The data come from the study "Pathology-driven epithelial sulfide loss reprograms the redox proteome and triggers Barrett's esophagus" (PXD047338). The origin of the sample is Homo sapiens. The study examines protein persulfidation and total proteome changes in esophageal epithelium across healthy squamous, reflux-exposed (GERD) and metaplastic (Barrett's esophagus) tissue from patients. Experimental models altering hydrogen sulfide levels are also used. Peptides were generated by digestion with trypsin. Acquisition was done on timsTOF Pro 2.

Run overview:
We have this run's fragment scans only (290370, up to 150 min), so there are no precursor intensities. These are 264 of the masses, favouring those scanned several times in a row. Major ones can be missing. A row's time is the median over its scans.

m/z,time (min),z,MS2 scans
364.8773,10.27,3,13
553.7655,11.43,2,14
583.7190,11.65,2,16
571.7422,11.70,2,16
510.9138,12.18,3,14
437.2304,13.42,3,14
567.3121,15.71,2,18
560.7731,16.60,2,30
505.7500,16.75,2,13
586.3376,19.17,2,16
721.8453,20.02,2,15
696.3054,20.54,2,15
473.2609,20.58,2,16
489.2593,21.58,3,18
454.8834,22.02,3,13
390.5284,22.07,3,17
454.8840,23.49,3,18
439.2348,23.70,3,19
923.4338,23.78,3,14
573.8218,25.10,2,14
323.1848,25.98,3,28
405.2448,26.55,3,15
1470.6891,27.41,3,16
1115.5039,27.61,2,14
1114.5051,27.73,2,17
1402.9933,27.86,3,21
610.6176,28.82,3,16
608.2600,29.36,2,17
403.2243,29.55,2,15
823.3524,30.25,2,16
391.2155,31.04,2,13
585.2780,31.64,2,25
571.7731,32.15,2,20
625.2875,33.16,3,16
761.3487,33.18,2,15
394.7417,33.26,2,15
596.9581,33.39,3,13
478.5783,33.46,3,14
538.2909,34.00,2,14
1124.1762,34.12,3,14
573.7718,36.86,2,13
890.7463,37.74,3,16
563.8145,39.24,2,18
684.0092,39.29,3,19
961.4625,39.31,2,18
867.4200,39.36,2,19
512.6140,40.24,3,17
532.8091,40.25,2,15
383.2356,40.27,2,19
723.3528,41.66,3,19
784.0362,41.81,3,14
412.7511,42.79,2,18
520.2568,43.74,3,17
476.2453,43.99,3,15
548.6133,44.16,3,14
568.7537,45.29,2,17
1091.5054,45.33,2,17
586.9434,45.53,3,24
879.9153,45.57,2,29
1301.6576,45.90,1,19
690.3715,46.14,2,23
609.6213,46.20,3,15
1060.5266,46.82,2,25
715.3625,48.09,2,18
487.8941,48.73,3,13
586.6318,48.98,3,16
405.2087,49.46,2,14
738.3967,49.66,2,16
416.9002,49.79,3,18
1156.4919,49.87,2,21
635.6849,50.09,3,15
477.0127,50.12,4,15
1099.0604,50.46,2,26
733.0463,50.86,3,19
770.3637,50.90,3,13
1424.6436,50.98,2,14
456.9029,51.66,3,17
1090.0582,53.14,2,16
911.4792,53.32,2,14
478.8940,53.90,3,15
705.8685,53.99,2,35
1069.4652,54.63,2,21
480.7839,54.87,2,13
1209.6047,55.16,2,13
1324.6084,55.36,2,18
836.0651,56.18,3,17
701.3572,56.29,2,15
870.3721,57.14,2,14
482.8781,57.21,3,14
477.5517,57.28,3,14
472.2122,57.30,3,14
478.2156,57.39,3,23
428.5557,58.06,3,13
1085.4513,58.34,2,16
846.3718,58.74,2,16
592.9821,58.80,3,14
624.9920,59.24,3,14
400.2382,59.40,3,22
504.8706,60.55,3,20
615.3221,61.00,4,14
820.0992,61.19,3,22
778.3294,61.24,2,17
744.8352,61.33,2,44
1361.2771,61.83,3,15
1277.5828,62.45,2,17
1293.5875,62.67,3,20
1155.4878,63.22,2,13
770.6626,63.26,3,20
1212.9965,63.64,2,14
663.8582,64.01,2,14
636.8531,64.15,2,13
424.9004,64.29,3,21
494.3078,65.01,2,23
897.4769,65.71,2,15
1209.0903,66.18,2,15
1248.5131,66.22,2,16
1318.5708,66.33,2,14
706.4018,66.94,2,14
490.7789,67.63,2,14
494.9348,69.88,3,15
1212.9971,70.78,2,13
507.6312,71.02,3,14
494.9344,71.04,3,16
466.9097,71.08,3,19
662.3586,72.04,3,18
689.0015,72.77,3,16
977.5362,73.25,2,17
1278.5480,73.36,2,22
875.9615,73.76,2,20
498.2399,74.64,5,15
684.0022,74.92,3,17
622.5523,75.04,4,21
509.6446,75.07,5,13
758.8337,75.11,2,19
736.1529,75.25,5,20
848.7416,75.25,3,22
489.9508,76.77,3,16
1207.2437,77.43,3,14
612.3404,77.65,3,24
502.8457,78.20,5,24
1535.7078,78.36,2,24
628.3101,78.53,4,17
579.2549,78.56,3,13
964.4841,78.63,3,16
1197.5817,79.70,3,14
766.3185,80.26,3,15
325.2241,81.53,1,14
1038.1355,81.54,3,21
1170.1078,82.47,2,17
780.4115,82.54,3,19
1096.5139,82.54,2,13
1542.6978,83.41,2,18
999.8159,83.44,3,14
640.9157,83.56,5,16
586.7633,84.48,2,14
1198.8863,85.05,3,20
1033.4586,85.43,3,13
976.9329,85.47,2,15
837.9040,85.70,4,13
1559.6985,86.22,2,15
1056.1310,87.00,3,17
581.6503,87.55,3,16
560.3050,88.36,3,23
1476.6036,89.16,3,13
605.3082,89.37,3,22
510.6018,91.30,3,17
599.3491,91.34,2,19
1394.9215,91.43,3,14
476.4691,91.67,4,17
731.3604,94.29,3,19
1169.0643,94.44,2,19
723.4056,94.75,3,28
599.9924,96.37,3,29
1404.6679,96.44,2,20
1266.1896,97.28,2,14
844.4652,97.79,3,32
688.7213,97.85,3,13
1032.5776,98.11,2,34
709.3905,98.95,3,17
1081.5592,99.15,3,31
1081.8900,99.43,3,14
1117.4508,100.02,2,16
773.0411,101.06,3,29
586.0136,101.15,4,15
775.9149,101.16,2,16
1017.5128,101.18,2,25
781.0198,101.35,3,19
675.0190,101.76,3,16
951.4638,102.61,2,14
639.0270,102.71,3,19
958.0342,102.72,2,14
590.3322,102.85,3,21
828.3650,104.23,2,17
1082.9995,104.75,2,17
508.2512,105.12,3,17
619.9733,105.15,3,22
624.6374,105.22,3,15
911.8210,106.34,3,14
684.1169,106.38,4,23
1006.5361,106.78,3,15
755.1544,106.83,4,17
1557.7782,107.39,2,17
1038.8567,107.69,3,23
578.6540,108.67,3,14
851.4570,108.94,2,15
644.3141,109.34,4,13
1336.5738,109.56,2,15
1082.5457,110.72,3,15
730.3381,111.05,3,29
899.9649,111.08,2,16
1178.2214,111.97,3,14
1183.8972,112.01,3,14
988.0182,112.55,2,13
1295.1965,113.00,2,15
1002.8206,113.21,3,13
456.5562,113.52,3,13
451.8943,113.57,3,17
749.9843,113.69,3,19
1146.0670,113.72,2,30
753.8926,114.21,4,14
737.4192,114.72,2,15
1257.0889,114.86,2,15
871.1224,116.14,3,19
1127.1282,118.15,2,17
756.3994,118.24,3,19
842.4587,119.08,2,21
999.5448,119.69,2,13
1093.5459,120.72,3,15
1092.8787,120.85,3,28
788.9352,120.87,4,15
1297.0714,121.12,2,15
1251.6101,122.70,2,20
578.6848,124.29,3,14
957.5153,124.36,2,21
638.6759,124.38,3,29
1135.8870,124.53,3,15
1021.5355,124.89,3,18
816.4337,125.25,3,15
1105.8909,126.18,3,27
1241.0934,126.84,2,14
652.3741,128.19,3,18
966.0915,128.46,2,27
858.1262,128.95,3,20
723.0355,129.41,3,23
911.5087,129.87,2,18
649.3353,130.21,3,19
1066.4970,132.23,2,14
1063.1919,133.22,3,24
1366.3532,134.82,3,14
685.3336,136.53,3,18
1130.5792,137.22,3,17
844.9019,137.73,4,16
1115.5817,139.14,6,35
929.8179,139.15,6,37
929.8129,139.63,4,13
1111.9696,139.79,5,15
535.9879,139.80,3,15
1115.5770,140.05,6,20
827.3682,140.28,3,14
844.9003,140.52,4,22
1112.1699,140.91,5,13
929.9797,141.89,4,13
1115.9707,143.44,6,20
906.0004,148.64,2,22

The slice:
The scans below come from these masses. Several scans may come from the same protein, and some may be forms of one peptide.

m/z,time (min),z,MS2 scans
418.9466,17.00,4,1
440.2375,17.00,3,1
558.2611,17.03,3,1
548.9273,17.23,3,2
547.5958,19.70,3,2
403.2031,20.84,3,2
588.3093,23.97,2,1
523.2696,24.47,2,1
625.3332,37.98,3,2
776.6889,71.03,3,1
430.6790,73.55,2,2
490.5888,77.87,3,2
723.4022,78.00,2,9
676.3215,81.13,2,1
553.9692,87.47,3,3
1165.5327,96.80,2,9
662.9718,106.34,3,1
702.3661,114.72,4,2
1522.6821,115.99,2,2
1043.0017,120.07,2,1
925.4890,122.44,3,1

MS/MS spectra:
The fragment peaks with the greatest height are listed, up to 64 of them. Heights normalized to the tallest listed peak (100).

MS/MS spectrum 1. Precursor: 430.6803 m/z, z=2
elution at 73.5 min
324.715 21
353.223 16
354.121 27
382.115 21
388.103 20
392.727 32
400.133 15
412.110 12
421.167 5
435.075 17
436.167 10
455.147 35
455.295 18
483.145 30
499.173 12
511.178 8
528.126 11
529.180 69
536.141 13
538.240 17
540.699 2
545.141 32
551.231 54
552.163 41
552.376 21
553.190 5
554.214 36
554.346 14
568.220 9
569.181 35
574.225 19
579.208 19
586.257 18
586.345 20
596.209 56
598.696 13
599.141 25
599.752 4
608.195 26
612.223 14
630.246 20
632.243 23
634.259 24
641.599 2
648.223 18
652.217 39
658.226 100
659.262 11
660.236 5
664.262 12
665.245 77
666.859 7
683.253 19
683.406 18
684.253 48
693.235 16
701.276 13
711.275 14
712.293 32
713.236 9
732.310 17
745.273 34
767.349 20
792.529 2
Explained peaks:
632.243 y5
382.115 b3
529.180 b4
658.226 b5
511.178 b4-H2O
354.121 a3
Best hit: IDEFEAL, carrying an aluminium ion in place of three protons (+23.958 Da) at an undetermined site [very likely]

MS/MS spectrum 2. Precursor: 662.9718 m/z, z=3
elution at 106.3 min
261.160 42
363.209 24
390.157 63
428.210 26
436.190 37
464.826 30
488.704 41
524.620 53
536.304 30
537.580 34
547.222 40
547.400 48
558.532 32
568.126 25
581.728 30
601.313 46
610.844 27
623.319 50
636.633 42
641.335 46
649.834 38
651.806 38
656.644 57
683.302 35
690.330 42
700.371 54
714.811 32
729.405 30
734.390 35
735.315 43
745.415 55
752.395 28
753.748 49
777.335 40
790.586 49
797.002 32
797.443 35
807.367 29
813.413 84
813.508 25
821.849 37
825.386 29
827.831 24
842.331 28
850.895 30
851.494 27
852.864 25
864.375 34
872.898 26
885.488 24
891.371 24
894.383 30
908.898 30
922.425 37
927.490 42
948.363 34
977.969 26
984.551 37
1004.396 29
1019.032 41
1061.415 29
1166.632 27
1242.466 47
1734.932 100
Explained peaks:
536.304 y4
813.413 y6
428.210 b4
1004.396 b8
1061.415 b9
714.811 y11-H2O^2
777.335 b7-CH4SO
Best hit: IAQDLEM(+15.99)YGINYFEIK plus an aluminium ion in place of three protons (+23.958 Da), site not determined [toss-up]

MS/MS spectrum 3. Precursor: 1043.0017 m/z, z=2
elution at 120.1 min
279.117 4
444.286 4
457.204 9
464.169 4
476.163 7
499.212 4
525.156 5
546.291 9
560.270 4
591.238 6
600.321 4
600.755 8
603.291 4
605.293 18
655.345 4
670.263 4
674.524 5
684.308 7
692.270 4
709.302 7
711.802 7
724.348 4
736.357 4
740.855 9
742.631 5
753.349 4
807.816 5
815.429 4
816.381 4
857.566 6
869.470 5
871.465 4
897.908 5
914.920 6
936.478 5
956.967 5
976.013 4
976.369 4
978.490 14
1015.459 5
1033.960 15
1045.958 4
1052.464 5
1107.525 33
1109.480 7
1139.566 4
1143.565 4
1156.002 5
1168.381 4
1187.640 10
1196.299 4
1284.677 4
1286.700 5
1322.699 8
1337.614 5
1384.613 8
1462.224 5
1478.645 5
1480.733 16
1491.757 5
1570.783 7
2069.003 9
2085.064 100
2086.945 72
Explained peaks:
603.291 y6
1107.525 y10
1480.733 y13
740.855 y13^2
605.293 b6
815.429 b8
978.490 b9
Best hit: GLGEFTPLYPM(+15.99)LFGGGQER [toss-up]

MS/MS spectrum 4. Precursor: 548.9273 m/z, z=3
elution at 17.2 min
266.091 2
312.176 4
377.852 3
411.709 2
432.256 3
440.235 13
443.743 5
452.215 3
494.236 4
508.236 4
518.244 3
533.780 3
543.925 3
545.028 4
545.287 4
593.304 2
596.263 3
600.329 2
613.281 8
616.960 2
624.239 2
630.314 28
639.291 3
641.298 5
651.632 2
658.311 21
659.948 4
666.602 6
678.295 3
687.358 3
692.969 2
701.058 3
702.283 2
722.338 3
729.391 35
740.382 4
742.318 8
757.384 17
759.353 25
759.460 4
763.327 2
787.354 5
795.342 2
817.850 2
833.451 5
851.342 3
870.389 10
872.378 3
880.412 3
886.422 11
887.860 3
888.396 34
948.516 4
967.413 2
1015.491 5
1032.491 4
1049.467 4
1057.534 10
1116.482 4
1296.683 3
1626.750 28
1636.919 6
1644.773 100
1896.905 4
Explained peaks:
312.176 y2
440.235 y3
630.314 y4
759.353 y5
888.396 y6
494.236 y7^2
658.311 b5
757.384 b6
886.422 b7
508.236 b8^2
613.281 y4-NH3
742.318 y5-NH3
870.389 y6-H2O
641.298 b5-NH3
729.391 a6
1644.773 p
Best hit: RKEDEVEEW(+3.99)QHR [very likely]

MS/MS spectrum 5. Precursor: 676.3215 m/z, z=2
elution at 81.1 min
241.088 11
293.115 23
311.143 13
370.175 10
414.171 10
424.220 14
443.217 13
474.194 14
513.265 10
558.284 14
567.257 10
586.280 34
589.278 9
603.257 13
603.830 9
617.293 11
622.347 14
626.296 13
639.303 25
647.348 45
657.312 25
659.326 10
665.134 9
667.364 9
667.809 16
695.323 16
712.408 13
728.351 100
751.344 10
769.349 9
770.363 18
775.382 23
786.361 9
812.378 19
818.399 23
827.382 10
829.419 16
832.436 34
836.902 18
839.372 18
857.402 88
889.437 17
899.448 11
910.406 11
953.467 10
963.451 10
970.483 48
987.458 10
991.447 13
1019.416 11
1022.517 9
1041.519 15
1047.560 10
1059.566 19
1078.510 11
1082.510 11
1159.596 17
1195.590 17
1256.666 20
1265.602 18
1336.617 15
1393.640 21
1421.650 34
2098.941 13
Explained peaks:
695.323 y6
586.280 b5
657.312 b6
728.351 b7
857.402 b8
970.483 b9
1041.519 b10
293.115 y2-H2O
639.303 b6-H2O
953.467 b9-NH3
558.284 a5
667.809 p-NH3^2
Best hit: SQEQLAAELAEY [near certain]

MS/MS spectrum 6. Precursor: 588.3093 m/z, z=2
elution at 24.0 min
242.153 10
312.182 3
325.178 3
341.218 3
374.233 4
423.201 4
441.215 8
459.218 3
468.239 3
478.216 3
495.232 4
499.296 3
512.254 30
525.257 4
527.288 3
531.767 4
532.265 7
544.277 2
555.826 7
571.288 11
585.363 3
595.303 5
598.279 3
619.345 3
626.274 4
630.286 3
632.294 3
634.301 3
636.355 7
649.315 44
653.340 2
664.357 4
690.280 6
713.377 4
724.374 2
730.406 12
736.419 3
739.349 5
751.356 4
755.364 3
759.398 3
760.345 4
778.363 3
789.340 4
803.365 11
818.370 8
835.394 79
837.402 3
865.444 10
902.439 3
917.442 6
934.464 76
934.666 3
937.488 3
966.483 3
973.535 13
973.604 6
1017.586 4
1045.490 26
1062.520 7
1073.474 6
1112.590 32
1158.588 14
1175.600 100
Explained peaks:
312.182 y2
441.215 y3
512.254 y4
649.315 y5
835.394 y6
934.464 y7
1062.520 y8
531.767 y8^2
242.153 b2
341.218 b3
527.288 b4
664.357 b5
495.232 y4-NH3
632.294 y5-NH3
818.370 y6-NH3
917.442 y7-NH3
459.218 y7-NH3^2
1045.490 y8-NH3
1175.600 p
Best hit: IQVWHAEHR [near certain]

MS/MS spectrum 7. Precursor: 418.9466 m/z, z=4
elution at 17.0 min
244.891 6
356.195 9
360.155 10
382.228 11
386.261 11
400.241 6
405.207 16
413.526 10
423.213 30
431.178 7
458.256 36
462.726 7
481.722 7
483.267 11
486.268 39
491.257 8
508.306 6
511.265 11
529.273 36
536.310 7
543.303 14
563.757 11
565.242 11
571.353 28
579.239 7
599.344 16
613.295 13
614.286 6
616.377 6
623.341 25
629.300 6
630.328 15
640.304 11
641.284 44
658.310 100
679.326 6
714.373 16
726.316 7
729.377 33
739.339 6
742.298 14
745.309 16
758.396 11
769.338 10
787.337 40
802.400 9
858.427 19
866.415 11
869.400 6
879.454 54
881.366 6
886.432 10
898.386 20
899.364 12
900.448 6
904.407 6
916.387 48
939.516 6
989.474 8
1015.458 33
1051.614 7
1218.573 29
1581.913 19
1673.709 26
Explained peaks:
787.337 y5
916.387 y6
529.273 b4
658.310 b5
886.432 b7
1015.458 b8
423.213 y3-NH3
769.338 y5-H2O
898.386 y6-H2O
899.364 y6-NH3
563.757 y8-H2O^2
511.265 b4-H2O
640.304 b5-H2O
641.284 b5-NH3
869.400 b7-NH3
858.427 a7
Best hit: RKEDEVEEW(+31.99)QHR [long shot]

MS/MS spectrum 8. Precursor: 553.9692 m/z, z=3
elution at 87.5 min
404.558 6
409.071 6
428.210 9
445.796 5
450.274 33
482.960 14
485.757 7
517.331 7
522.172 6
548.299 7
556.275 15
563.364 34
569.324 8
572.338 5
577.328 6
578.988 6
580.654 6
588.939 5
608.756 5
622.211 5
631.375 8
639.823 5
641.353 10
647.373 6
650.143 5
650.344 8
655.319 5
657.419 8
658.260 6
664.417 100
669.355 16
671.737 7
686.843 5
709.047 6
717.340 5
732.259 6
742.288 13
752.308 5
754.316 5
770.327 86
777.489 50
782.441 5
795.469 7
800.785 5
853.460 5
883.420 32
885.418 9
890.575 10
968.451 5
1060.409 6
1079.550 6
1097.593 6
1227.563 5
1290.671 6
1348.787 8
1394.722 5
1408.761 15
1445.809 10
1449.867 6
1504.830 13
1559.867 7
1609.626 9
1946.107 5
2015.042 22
Explained peaks:
450.274 y3
563.364 y4
664.417 y5
777.489 y6
890.575 y7
445.796 y7^2
631.375 y10^2
1348.787 y11
770.327 b7
883.420 b8
647.373 y5-NH3
752.308 b7-H2O
1079.550 b10-H2O
548.299 p-NH3^3
428.210 int DPSK
669.355 int PSKQDI
Best hit: (+42.01)-GDPSKQDILTIFKR [near certain]

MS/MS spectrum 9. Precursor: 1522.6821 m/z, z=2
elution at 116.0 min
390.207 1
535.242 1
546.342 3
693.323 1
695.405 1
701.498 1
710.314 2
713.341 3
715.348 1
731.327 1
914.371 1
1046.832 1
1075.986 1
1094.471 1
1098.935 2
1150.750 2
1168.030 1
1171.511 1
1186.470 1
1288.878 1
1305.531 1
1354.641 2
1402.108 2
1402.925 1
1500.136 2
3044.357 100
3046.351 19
Explained peaks:
390.207 y4
1402.108 y26^2
713.341 b8
1354.641 b13
3044.357 p
Best hit: AVAGEADVPFYYASGSEFDEM(+15.99)FVGVGASR [toss-up]

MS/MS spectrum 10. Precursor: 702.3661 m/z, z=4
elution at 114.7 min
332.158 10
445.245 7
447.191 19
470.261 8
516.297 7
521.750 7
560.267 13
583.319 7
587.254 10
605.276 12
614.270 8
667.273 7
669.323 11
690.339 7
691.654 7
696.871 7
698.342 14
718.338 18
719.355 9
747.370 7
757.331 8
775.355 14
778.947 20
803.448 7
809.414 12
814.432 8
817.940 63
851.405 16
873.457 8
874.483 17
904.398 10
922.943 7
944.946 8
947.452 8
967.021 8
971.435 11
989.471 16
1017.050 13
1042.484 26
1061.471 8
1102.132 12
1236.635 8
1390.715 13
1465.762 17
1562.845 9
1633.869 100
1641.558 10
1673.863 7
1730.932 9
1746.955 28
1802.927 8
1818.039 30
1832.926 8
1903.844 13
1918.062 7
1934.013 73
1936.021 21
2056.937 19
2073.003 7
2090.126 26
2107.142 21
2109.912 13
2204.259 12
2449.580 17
Explained peaks:
1236.635 y10
1633.869 y14
1746.955 y15
967.021 y17^2
718.338 b6
775.355 b7
989.471 b9
587.254 b5-H2O
971.435 b9-H2O
1042.484 b10-H2O
690.339 a6
445.245 int LW(+31.99)L
560.267 int DLW(+31.99)L
Best hit: GTDLW(+31.99)LGVDALGLNIYEKDDKLTPK [long shot]

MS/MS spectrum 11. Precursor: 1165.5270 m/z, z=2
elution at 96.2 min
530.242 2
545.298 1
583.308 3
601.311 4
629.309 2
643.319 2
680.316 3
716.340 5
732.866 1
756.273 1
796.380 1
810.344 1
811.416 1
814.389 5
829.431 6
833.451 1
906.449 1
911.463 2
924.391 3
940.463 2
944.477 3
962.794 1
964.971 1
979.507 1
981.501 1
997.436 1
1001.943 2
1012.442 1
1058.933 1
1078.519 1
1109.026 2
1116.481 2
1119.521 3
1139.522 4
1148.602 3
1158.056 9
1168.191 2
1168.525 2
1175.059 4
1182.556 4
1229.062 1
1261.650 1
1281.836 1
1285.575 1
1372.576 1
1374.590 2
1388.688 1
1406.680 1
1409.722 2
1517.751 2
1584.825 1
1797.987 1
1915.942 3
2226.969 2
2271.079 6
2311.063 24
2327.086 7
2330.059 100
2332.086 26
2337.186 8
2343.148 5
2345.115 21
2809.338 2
Explained peaks:
680.316 y6
924.391 y8
1285.575 y11
1372.576 y12
601.311 b6
716.340 b7
829.431 b8
1406.680 b13
583.308 b6-H2O
811.416 b8-H2O
940.463 b9-H2O
1388.688 b13-H2O
2330.059 p
Best hit: SVVDSLDIESM(+15.99)TIEDEYSGPK [very likely]

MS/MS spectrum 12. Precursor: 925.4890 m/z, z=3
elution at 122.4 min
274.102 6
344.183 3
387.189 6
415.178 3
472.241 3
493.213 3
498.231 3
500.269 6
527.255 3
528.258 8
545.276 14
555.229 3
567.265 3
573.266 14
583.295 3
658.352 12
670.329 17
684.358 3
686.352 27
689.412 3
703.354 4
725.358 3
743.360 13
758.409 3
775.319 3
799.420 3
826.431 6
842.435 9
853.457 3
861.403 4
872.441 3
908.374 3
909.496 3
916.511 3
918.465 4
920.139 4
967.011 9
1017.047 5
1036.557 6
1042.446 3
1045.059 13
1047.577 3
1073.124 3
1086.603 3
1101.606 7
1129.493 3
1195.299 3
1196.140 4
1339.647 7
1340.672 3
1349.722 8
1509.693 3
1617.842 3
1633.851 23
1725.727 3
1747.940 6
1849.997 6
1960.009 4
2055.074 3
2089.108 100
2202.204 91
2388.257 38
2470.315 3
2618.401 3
Explained peaks:
1349.722 y11
1633.851 y14
909.496 y16^2
967.011 y17^2
2089.108 y19
1045.059 y19^2
2202.204 y20
1101.606 y20^2
2388.257 y21
274.102 b3
387.189 b4
573.266 b5
686.352 b6
743.360 b7
842.435 b8
799.420 y7-NH3
1036.557 y19-NH3^2
725.358 b7-H2O
658.352 a6
472.241 int DDKL
Best hit: GTDLWLGVDALGLNIYEKDDKLTPK [very likely]

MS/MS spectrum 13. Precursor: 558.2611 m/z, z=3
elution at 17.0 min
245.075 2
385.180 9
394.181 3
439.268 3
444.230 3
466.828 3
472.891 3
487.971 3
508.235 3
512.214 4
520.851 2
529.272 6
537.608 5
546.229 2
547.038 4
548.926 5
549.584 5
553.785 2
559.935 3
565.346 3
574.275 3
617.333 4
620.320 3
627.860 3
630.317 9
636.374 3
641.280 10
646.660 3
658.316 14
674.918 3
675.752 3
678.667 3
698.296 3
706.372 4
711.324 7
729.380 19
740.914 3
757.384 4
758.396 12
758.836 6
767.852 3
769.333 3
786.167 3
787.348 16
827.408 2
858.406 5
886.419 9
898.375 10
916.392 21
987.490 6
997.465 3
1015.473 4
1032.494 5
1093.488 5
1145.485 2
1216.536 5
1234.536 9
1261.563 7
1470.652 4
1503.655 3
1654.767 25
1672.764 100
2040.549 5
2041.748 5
Against scan 4, the neutral mass is about 28.00 Da heavier. Recurring here: scan 4's b5, b6, b7 and b8^2. Shifted by that mass: scan 4's y5 to 787.348, y6 to 916.392.
Explained peaks:
787.348 y5
394.181 y5^2
916.392 y6
758.836 y11^2
529.272 b4
658.316 b5
757.384 b6
886.419 b7
1015.473 b8
508.235 b8^2
769.333 y5-H2O
898.375 y6-H2O
997.465 b8-H2O
630.317 a5
1672.764 p
Best hit: RKEDEVEEW(+31.99)QHR [very likely]

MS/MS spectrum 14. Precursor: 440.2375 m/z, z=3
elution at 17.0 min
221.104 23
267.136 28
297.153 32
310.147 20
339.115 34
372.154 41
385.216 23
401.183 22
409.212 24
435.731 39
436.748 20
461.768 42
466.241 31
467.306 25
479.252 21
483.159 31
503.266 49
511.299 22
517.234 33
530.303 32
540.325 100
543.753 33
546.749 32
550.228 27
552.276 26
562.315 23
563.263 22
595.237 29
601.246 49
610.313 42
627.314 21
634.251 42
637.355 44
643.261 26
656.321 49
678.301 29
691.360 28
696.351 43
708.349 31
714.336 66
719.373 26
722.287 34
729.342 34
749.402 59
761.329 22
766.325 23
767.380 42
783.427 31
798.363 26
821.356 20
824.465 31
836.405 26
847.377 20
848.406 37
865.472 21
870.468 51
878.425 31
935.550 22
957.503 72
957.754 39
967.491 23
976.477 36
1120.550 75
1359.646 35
Explained peaks:
783.427 y7
870.468 y8
435.731 y8^2
957.503 y9
479.252 y9^2
1120.550 y10
610.313 y11^2
552.276 y10-NH3^2
Best hit: VVYSSKDPAQPK [very likely]

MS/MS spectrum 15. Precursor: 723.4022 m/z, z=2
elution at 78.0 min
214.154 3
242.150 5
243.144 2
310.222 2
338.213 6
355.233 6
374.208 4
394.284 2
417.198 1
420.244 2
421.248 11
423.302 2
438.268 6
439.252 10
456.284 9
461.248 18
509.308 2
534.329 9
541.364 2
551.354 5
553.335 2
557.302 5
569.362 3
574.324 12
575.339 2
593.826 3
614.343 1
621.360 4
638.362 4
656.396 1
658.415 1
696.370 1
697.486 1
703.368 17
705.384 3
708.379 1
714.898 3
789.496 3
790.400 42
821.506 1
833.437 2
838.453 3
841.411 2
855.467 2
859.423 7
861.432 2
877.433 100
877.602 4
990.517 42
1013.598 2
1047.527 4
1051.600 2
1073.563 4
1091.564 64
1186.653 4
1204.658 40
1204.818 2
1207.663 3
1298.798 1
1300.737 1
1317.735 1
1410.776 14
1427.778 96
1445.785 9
Explained peaks:
374.208 y3
461.248 y4
574.324 y5
703.368 y6
790.400 y7
877.433 y8
990.517 y9
1091.564 y10
1204.658 y11
1317.735 y12
242.150 b2
355.233 b3
456.284 b4
569.362 b5
656.396 b6
557.302 y5-NH3
859.423 y8-H2O
1073.563 y10-H2O
1186.653 y11-H2O
593.826 y11-H2O^2
438.268 b4-H2O
439.252 b4-NH3
551.354 b5-H2O
214.154 a2
714.898 p-NH3^2
1445.785 p
417.198 int LSSE
Best hit: QLLTLSSELSQAR [near certain]

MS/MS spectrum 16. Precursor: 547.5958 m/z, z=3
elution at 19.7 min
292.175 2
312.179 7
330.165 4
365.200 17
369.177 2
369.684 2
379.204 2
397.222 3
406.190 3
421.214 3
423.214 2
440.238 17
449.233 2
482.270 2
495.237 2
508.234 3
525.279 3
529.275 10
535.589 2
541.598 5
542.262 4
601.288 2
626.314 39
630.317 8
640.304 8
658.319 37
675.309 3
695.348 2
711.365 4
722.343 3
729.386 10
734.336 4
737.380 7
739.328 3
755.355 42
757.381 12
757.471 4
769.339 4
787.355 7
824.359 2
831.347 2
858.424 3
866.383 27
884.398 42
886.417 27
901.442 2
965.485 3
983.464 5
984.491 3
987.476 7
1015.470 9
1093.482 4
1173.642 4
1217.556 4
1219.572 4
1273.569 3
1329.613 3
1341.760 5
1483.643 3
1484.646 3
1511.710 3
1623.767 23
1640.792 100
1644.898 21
Against scan 4, the neutral mass is about 3.99 Da lighter. Shared peaks include scan 4's b5, b6, b7, b8^2, y2 and y3. Shifted by that mass: scan 4's y4 to 626.314, y5 to 755.355, y6 to 884.398.
Explained peaks:
312.179 y2
440.238 y3
626.314 y4
755.355 y5
884.398 y6
983.464 y7
529.275 b4
658.319 b5
757.381 b6
886.417 b7
1015.470 b8
508.234 b8^2
601.288 b9^2
1329.613 b10
423.214 y3-NH3
369.177 y5-H2O^2
866.383 y6-H2O
734.336 y11-NH3^2
397.222 b3-NH3
640.304 b5-H2O
630.317 a5
729.386 a6
987.476 a8
541.598 p-H2O^3
Best hit: RKEDEVEEWQHR [near certain]

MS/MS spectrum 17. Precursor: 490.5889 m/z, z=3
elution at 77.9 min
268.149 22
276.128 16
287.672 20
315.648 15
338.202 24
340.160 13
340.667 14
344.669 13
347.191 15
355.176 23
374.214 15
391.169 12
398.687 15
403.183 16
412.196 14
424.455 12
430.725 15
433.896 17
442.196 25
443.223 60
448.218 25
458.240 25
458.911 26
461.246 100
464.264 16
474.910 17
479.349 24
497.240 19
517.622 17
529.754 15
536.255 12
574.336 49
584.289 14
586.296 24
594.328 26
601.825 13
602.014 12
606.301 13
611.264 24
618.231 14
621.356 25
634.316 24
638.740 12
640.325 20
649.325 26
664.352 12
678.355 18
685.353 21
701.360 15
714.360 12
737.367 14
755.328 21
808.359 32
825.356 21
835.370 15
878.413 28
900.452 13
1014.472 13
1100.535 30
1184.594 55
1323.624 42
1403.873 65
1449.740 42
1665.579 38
Explained peaks:
374.214 y3
461.246 y4
574.336 y5
287.672 y5^2
1014.472 y9
398.687 y7-H2O^2
442.196 y8-H2O^2
606.301 y11-NH3^2
338.202 b3-NH3
878.413 b8-H2O
Best hit: QLLTLSSELSQAR and an aluminium ion in place of three protons (+23.958 Da), position not fixed by the fragments [toss-up]

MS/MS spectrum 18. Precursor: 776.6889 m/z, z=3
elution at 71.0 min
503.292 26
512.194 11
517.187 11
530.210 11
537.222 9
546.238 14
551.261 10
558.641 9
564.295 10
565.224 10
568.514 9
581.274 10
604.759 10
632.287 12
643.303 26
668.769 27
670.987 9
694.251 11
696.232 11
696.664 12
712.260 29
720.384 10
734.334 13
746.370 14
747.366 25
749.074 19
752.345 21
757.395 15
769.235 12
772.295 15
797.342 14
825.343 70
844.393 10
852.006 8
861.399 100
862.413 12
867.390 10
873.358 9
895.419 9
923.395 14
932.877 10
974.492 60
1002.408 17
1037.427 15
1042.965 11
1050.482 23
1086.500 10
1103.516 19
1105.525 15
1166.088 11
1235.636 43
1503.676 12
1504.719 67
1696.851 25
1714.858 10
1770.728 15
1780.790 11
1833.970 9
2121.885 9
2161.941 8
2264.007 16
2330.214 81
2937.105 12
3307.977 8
Explained peaks:
503.292 y4
746.370 y6
861.399 y7
974.492 y8
1103.516 y9
1503.676 y13
752.345 y13^2
565.224 b5
712.260 b6
825.343 b7
1037.427 b9
844.393 y7-NH3
1086.500 y9-NH3
694.251 b6-H2O
797.342 a7
530.210 int PDSTE
Best hit: NDYATM(+15.99)LPDSTEIDQDTINR [very likely]

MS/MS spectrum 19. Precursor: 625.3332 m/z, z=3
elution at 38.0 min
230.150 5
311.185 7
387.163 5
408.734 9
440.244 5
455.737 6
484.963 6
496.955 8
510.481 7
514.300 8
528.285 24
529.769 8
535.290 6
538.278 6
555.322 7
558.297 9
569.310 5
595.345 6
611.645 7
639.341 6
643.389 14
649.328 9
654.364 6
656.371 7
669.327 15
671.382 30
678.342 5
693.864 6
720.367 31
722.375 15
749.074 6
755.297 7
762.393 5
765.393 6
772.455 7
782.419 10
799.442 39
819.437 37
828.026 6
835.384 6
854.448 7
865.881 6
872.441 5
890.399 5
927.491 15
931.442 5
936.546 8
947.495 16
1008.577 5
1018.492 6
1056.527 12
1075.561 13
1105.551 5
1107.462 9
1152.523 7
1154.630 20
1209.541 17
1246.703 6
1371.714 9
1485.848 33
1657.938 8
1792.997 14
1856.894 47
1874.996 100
Explained peaks:
535.290 y4
649.328 y5
720.367 y6
819.437 y7
947.495 y8
1075.561 y9
538.278 y9^2
558.297 b5
671.382 b6
799.442 b7
927.491 b8
528.285 b9^2
1154.630 b10
230.150 y2-CH4SO
656.371 y6-CH4SO
529.769 y9-NH3^2
654.364 b6-NH3
782.419 b7-NH3
455.737 b8-NH3^2
569.310 b10-NH3^2
643.389 a6
Best hit: RKDSAIQQQVANLQM(+15.99)K [near certain]

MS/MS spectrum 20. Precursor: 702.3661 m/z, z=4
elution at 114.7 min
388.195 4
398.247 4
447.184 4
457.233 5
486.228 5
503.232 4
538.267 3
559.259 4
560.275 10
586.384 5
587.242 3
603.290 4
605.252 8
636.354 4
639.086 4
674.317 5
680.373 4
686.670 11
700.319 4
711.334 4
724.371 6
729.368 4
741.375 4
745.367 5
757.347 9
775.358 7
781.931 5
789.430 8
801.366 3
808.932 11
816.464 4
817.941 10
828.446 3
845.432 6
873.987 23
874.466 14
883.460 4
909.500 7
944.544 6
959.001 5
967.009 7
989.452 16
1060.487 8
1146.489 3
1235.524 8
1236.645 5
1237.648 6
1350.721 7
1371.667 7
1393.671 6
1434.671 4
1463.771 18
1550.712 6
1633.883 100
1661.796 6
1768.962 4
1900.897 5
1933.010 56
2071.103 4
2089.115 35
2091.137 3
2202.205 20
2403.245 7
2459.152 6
Relative to scan 12, the neutral mass is about 31.99 Da heavier. Recurring here: that scan's y14, y16^2, y17^2, y19 and y20. Shifted by that mass: scan 12's b5 to 605.252, b7 to 775.358.
Explained peaks:
586.384 y5
944.544 y8
1236.645 y10
1463.771 y12
1633.883 y14
873.987 y15^2
909.500 y16^2
1933.010 y17
967.009 y17^2
2089.115 y19
2202.205 y20
883.460 y23^3
605.252 b5
775.358 b7
989.452 b9
1060.487 b10
808.932 y14-NH3^2
2071.103 y19-H2O
2403.245 y21-NH3
587.242 b5-H2O
700.319 b6-H2O
757.347 b7-H2O
447.184 int DLW(+31.99)
1237.648 y10+i
Best hit: GTDLW(+31.99)LGVDALGLNIYEKDDKLTPK [very likely]

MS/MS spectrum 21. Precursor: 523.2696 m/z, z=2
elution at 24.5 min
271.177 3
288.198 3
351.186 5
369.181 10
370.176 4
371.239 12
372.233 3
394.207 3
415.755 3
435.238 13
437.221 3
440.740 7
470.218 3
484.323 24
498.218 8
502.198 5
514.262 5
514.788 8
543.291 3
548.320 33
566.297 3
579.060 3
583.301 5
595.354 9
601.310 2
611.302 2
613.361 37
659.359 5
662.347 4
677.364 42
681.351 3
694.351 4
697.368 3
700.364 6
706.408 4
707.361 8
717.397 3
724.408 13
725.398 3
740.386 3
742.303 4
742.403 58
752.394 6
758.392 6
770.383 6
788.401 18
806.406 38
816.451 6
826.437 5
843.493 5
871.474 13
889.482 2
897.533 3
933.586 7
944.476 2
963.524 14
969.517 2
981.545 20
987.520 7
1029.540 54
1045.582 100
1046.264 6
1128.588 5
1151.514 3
Explained peaks:
435.238 y3
548.320 y4
677.364 y5
806.406 y6
498.218 b4
611.302 b5
271.177 y2-NH3
371.239 y3-CH4SO
484.323 y4-CH4SO
613.361 y5-CH4SO
659.359 y5-H2O
742.403 y6-CH4SO
788.401 y6-H2O
514.262 p-H2O^2
Best hit: (-18.01)-EKEELM(+15.99)LR [toss-up]

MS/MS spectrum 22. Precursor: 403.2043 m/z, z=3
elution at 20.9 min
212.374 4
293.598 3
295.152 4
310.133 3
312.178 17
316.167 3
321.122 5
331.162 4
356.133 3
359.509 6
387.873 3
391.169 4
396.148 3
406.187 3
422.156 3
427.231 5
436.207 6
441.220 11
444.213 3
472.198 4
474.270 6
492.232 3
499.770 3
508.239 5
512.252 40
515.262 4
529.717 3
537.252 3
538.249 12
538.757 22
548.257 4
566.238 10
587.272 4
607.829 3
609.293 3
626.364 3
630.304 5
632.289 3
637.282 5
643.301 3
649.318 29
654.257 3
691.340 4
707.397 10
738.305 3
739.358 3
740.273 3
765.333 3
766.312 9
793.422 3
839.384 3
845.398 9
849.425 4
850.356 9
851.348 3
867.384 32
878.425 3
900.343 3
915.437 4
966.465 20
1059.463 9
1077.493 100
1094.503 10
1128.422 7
Compared with scan 6, this peptide measures about 31.99 Da heavier. Shared peaks include that scan's y2, y3, y4 and y5. Shifted by that mass: that scan's y6 to 867.384, y7 to 966.465, y8 to 1094.503.
Explained peaks:
312.178 y2
441.220 y3
512.252 y4
649.318 y5
867.384 y6
966.465 y7
1094.503 y8
295.152 y2-NH3
632.289 y5-NH3
850.356 y6-NH3
1077.493 y8-NH3
538.757 y8-H2O^2
878.425 b7-H2O
508.239 b8-H2O^2
356.133 int W(+31.99)H
Best hit: IQVW(+31.99)HAEHR [very likely]

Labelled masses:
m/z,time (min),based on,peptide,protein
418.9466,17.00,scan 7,RKEDEVEEW(+31.99)QHR (only a guess),"EZR, if the peptide is right"
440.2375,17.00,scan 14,VVYSSKDPAQPK,ABCC1
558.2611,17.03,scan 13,RKEDEVEEW(+31.99)QHR,EZR
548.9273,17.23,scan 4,RKEDEVEEW(+3.99)QHR,EZR
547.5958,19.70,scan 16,RKEDEVEEWQHR,EZR
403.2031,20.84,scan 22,IQVW(+31.99)HAEHR,EZR
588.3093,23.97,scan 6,IQVWHAEHR,EZR
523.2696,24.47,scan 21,(-18.01)-EKEELM(+15.99)LR (uncertain),"EZR, if the peptide is right"
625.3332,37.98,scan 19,RKDSAIQQQVANLQM(+15.99)K,DYNC1H1
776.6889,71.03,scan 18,NDYATM(+15.99)LPDSTEIDQDTINR,COL6A2
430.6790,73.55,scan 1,"IDEFEAL, carrying an aluminium ion in place of three protons (+23.958 Da) at an undetermined site",EZR (or a close relative)
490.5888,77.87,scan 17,"QLLTLSSELSQAR and an aluminium ion in place of three protons (+23.958 Da), position not fixed by the fragments (only a guess)","EZR, if the peptide is right"
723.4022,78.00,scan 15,QLLTLSSELSQAR,EZR
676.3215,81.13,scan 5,SQEQLAAELAEY,EZR
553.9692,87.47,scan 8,(+42.01)-GDPSKQDILTIFKR,ARFGAP3
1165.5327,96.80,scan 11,SVVDSLDIESM(+15.99)TIEDEYSGPK,PPP5C
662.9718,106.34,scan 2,IAQDLEM(+15.99)YGINYFEIK with an aluminium ion in place of three protons (+23.958 Da); the site is not settled (only a guess),"EZR, if the peptide is right"
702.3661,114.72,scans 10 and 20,GTDLW(+31.99)LGVDALGLNIYEKDDKLTPK,EZR
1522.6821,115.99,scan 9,AVAGEADVPFYYASGSEFDEM(+15.99)FVGVGASR (uncertain),"YME1L1, if the peptide is right"
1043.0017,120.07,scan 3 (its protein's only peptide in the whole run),GLGEFTPLYPM(+15.99)LFGGGQER (uncertain),"SCLY, if the peptide is right (rests on one peptide)"
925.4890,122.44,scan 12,GTDLWLGVDALGLNIYEKDDKLTPK,EZR

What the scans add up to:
- Scans 1, 4, 5, 6, 12, 13, 15, 16, 20 and 22: 6 peptides of Ezrin (EZR, P15311). These scans cover residues 172-180, 213-237, 413-424, 437-448, 530-542 and 580-586 of its 586 residues. 1 of the peptides could also come from a close relative. Scans 2, 7, 10, 17 and 21 may belong here too.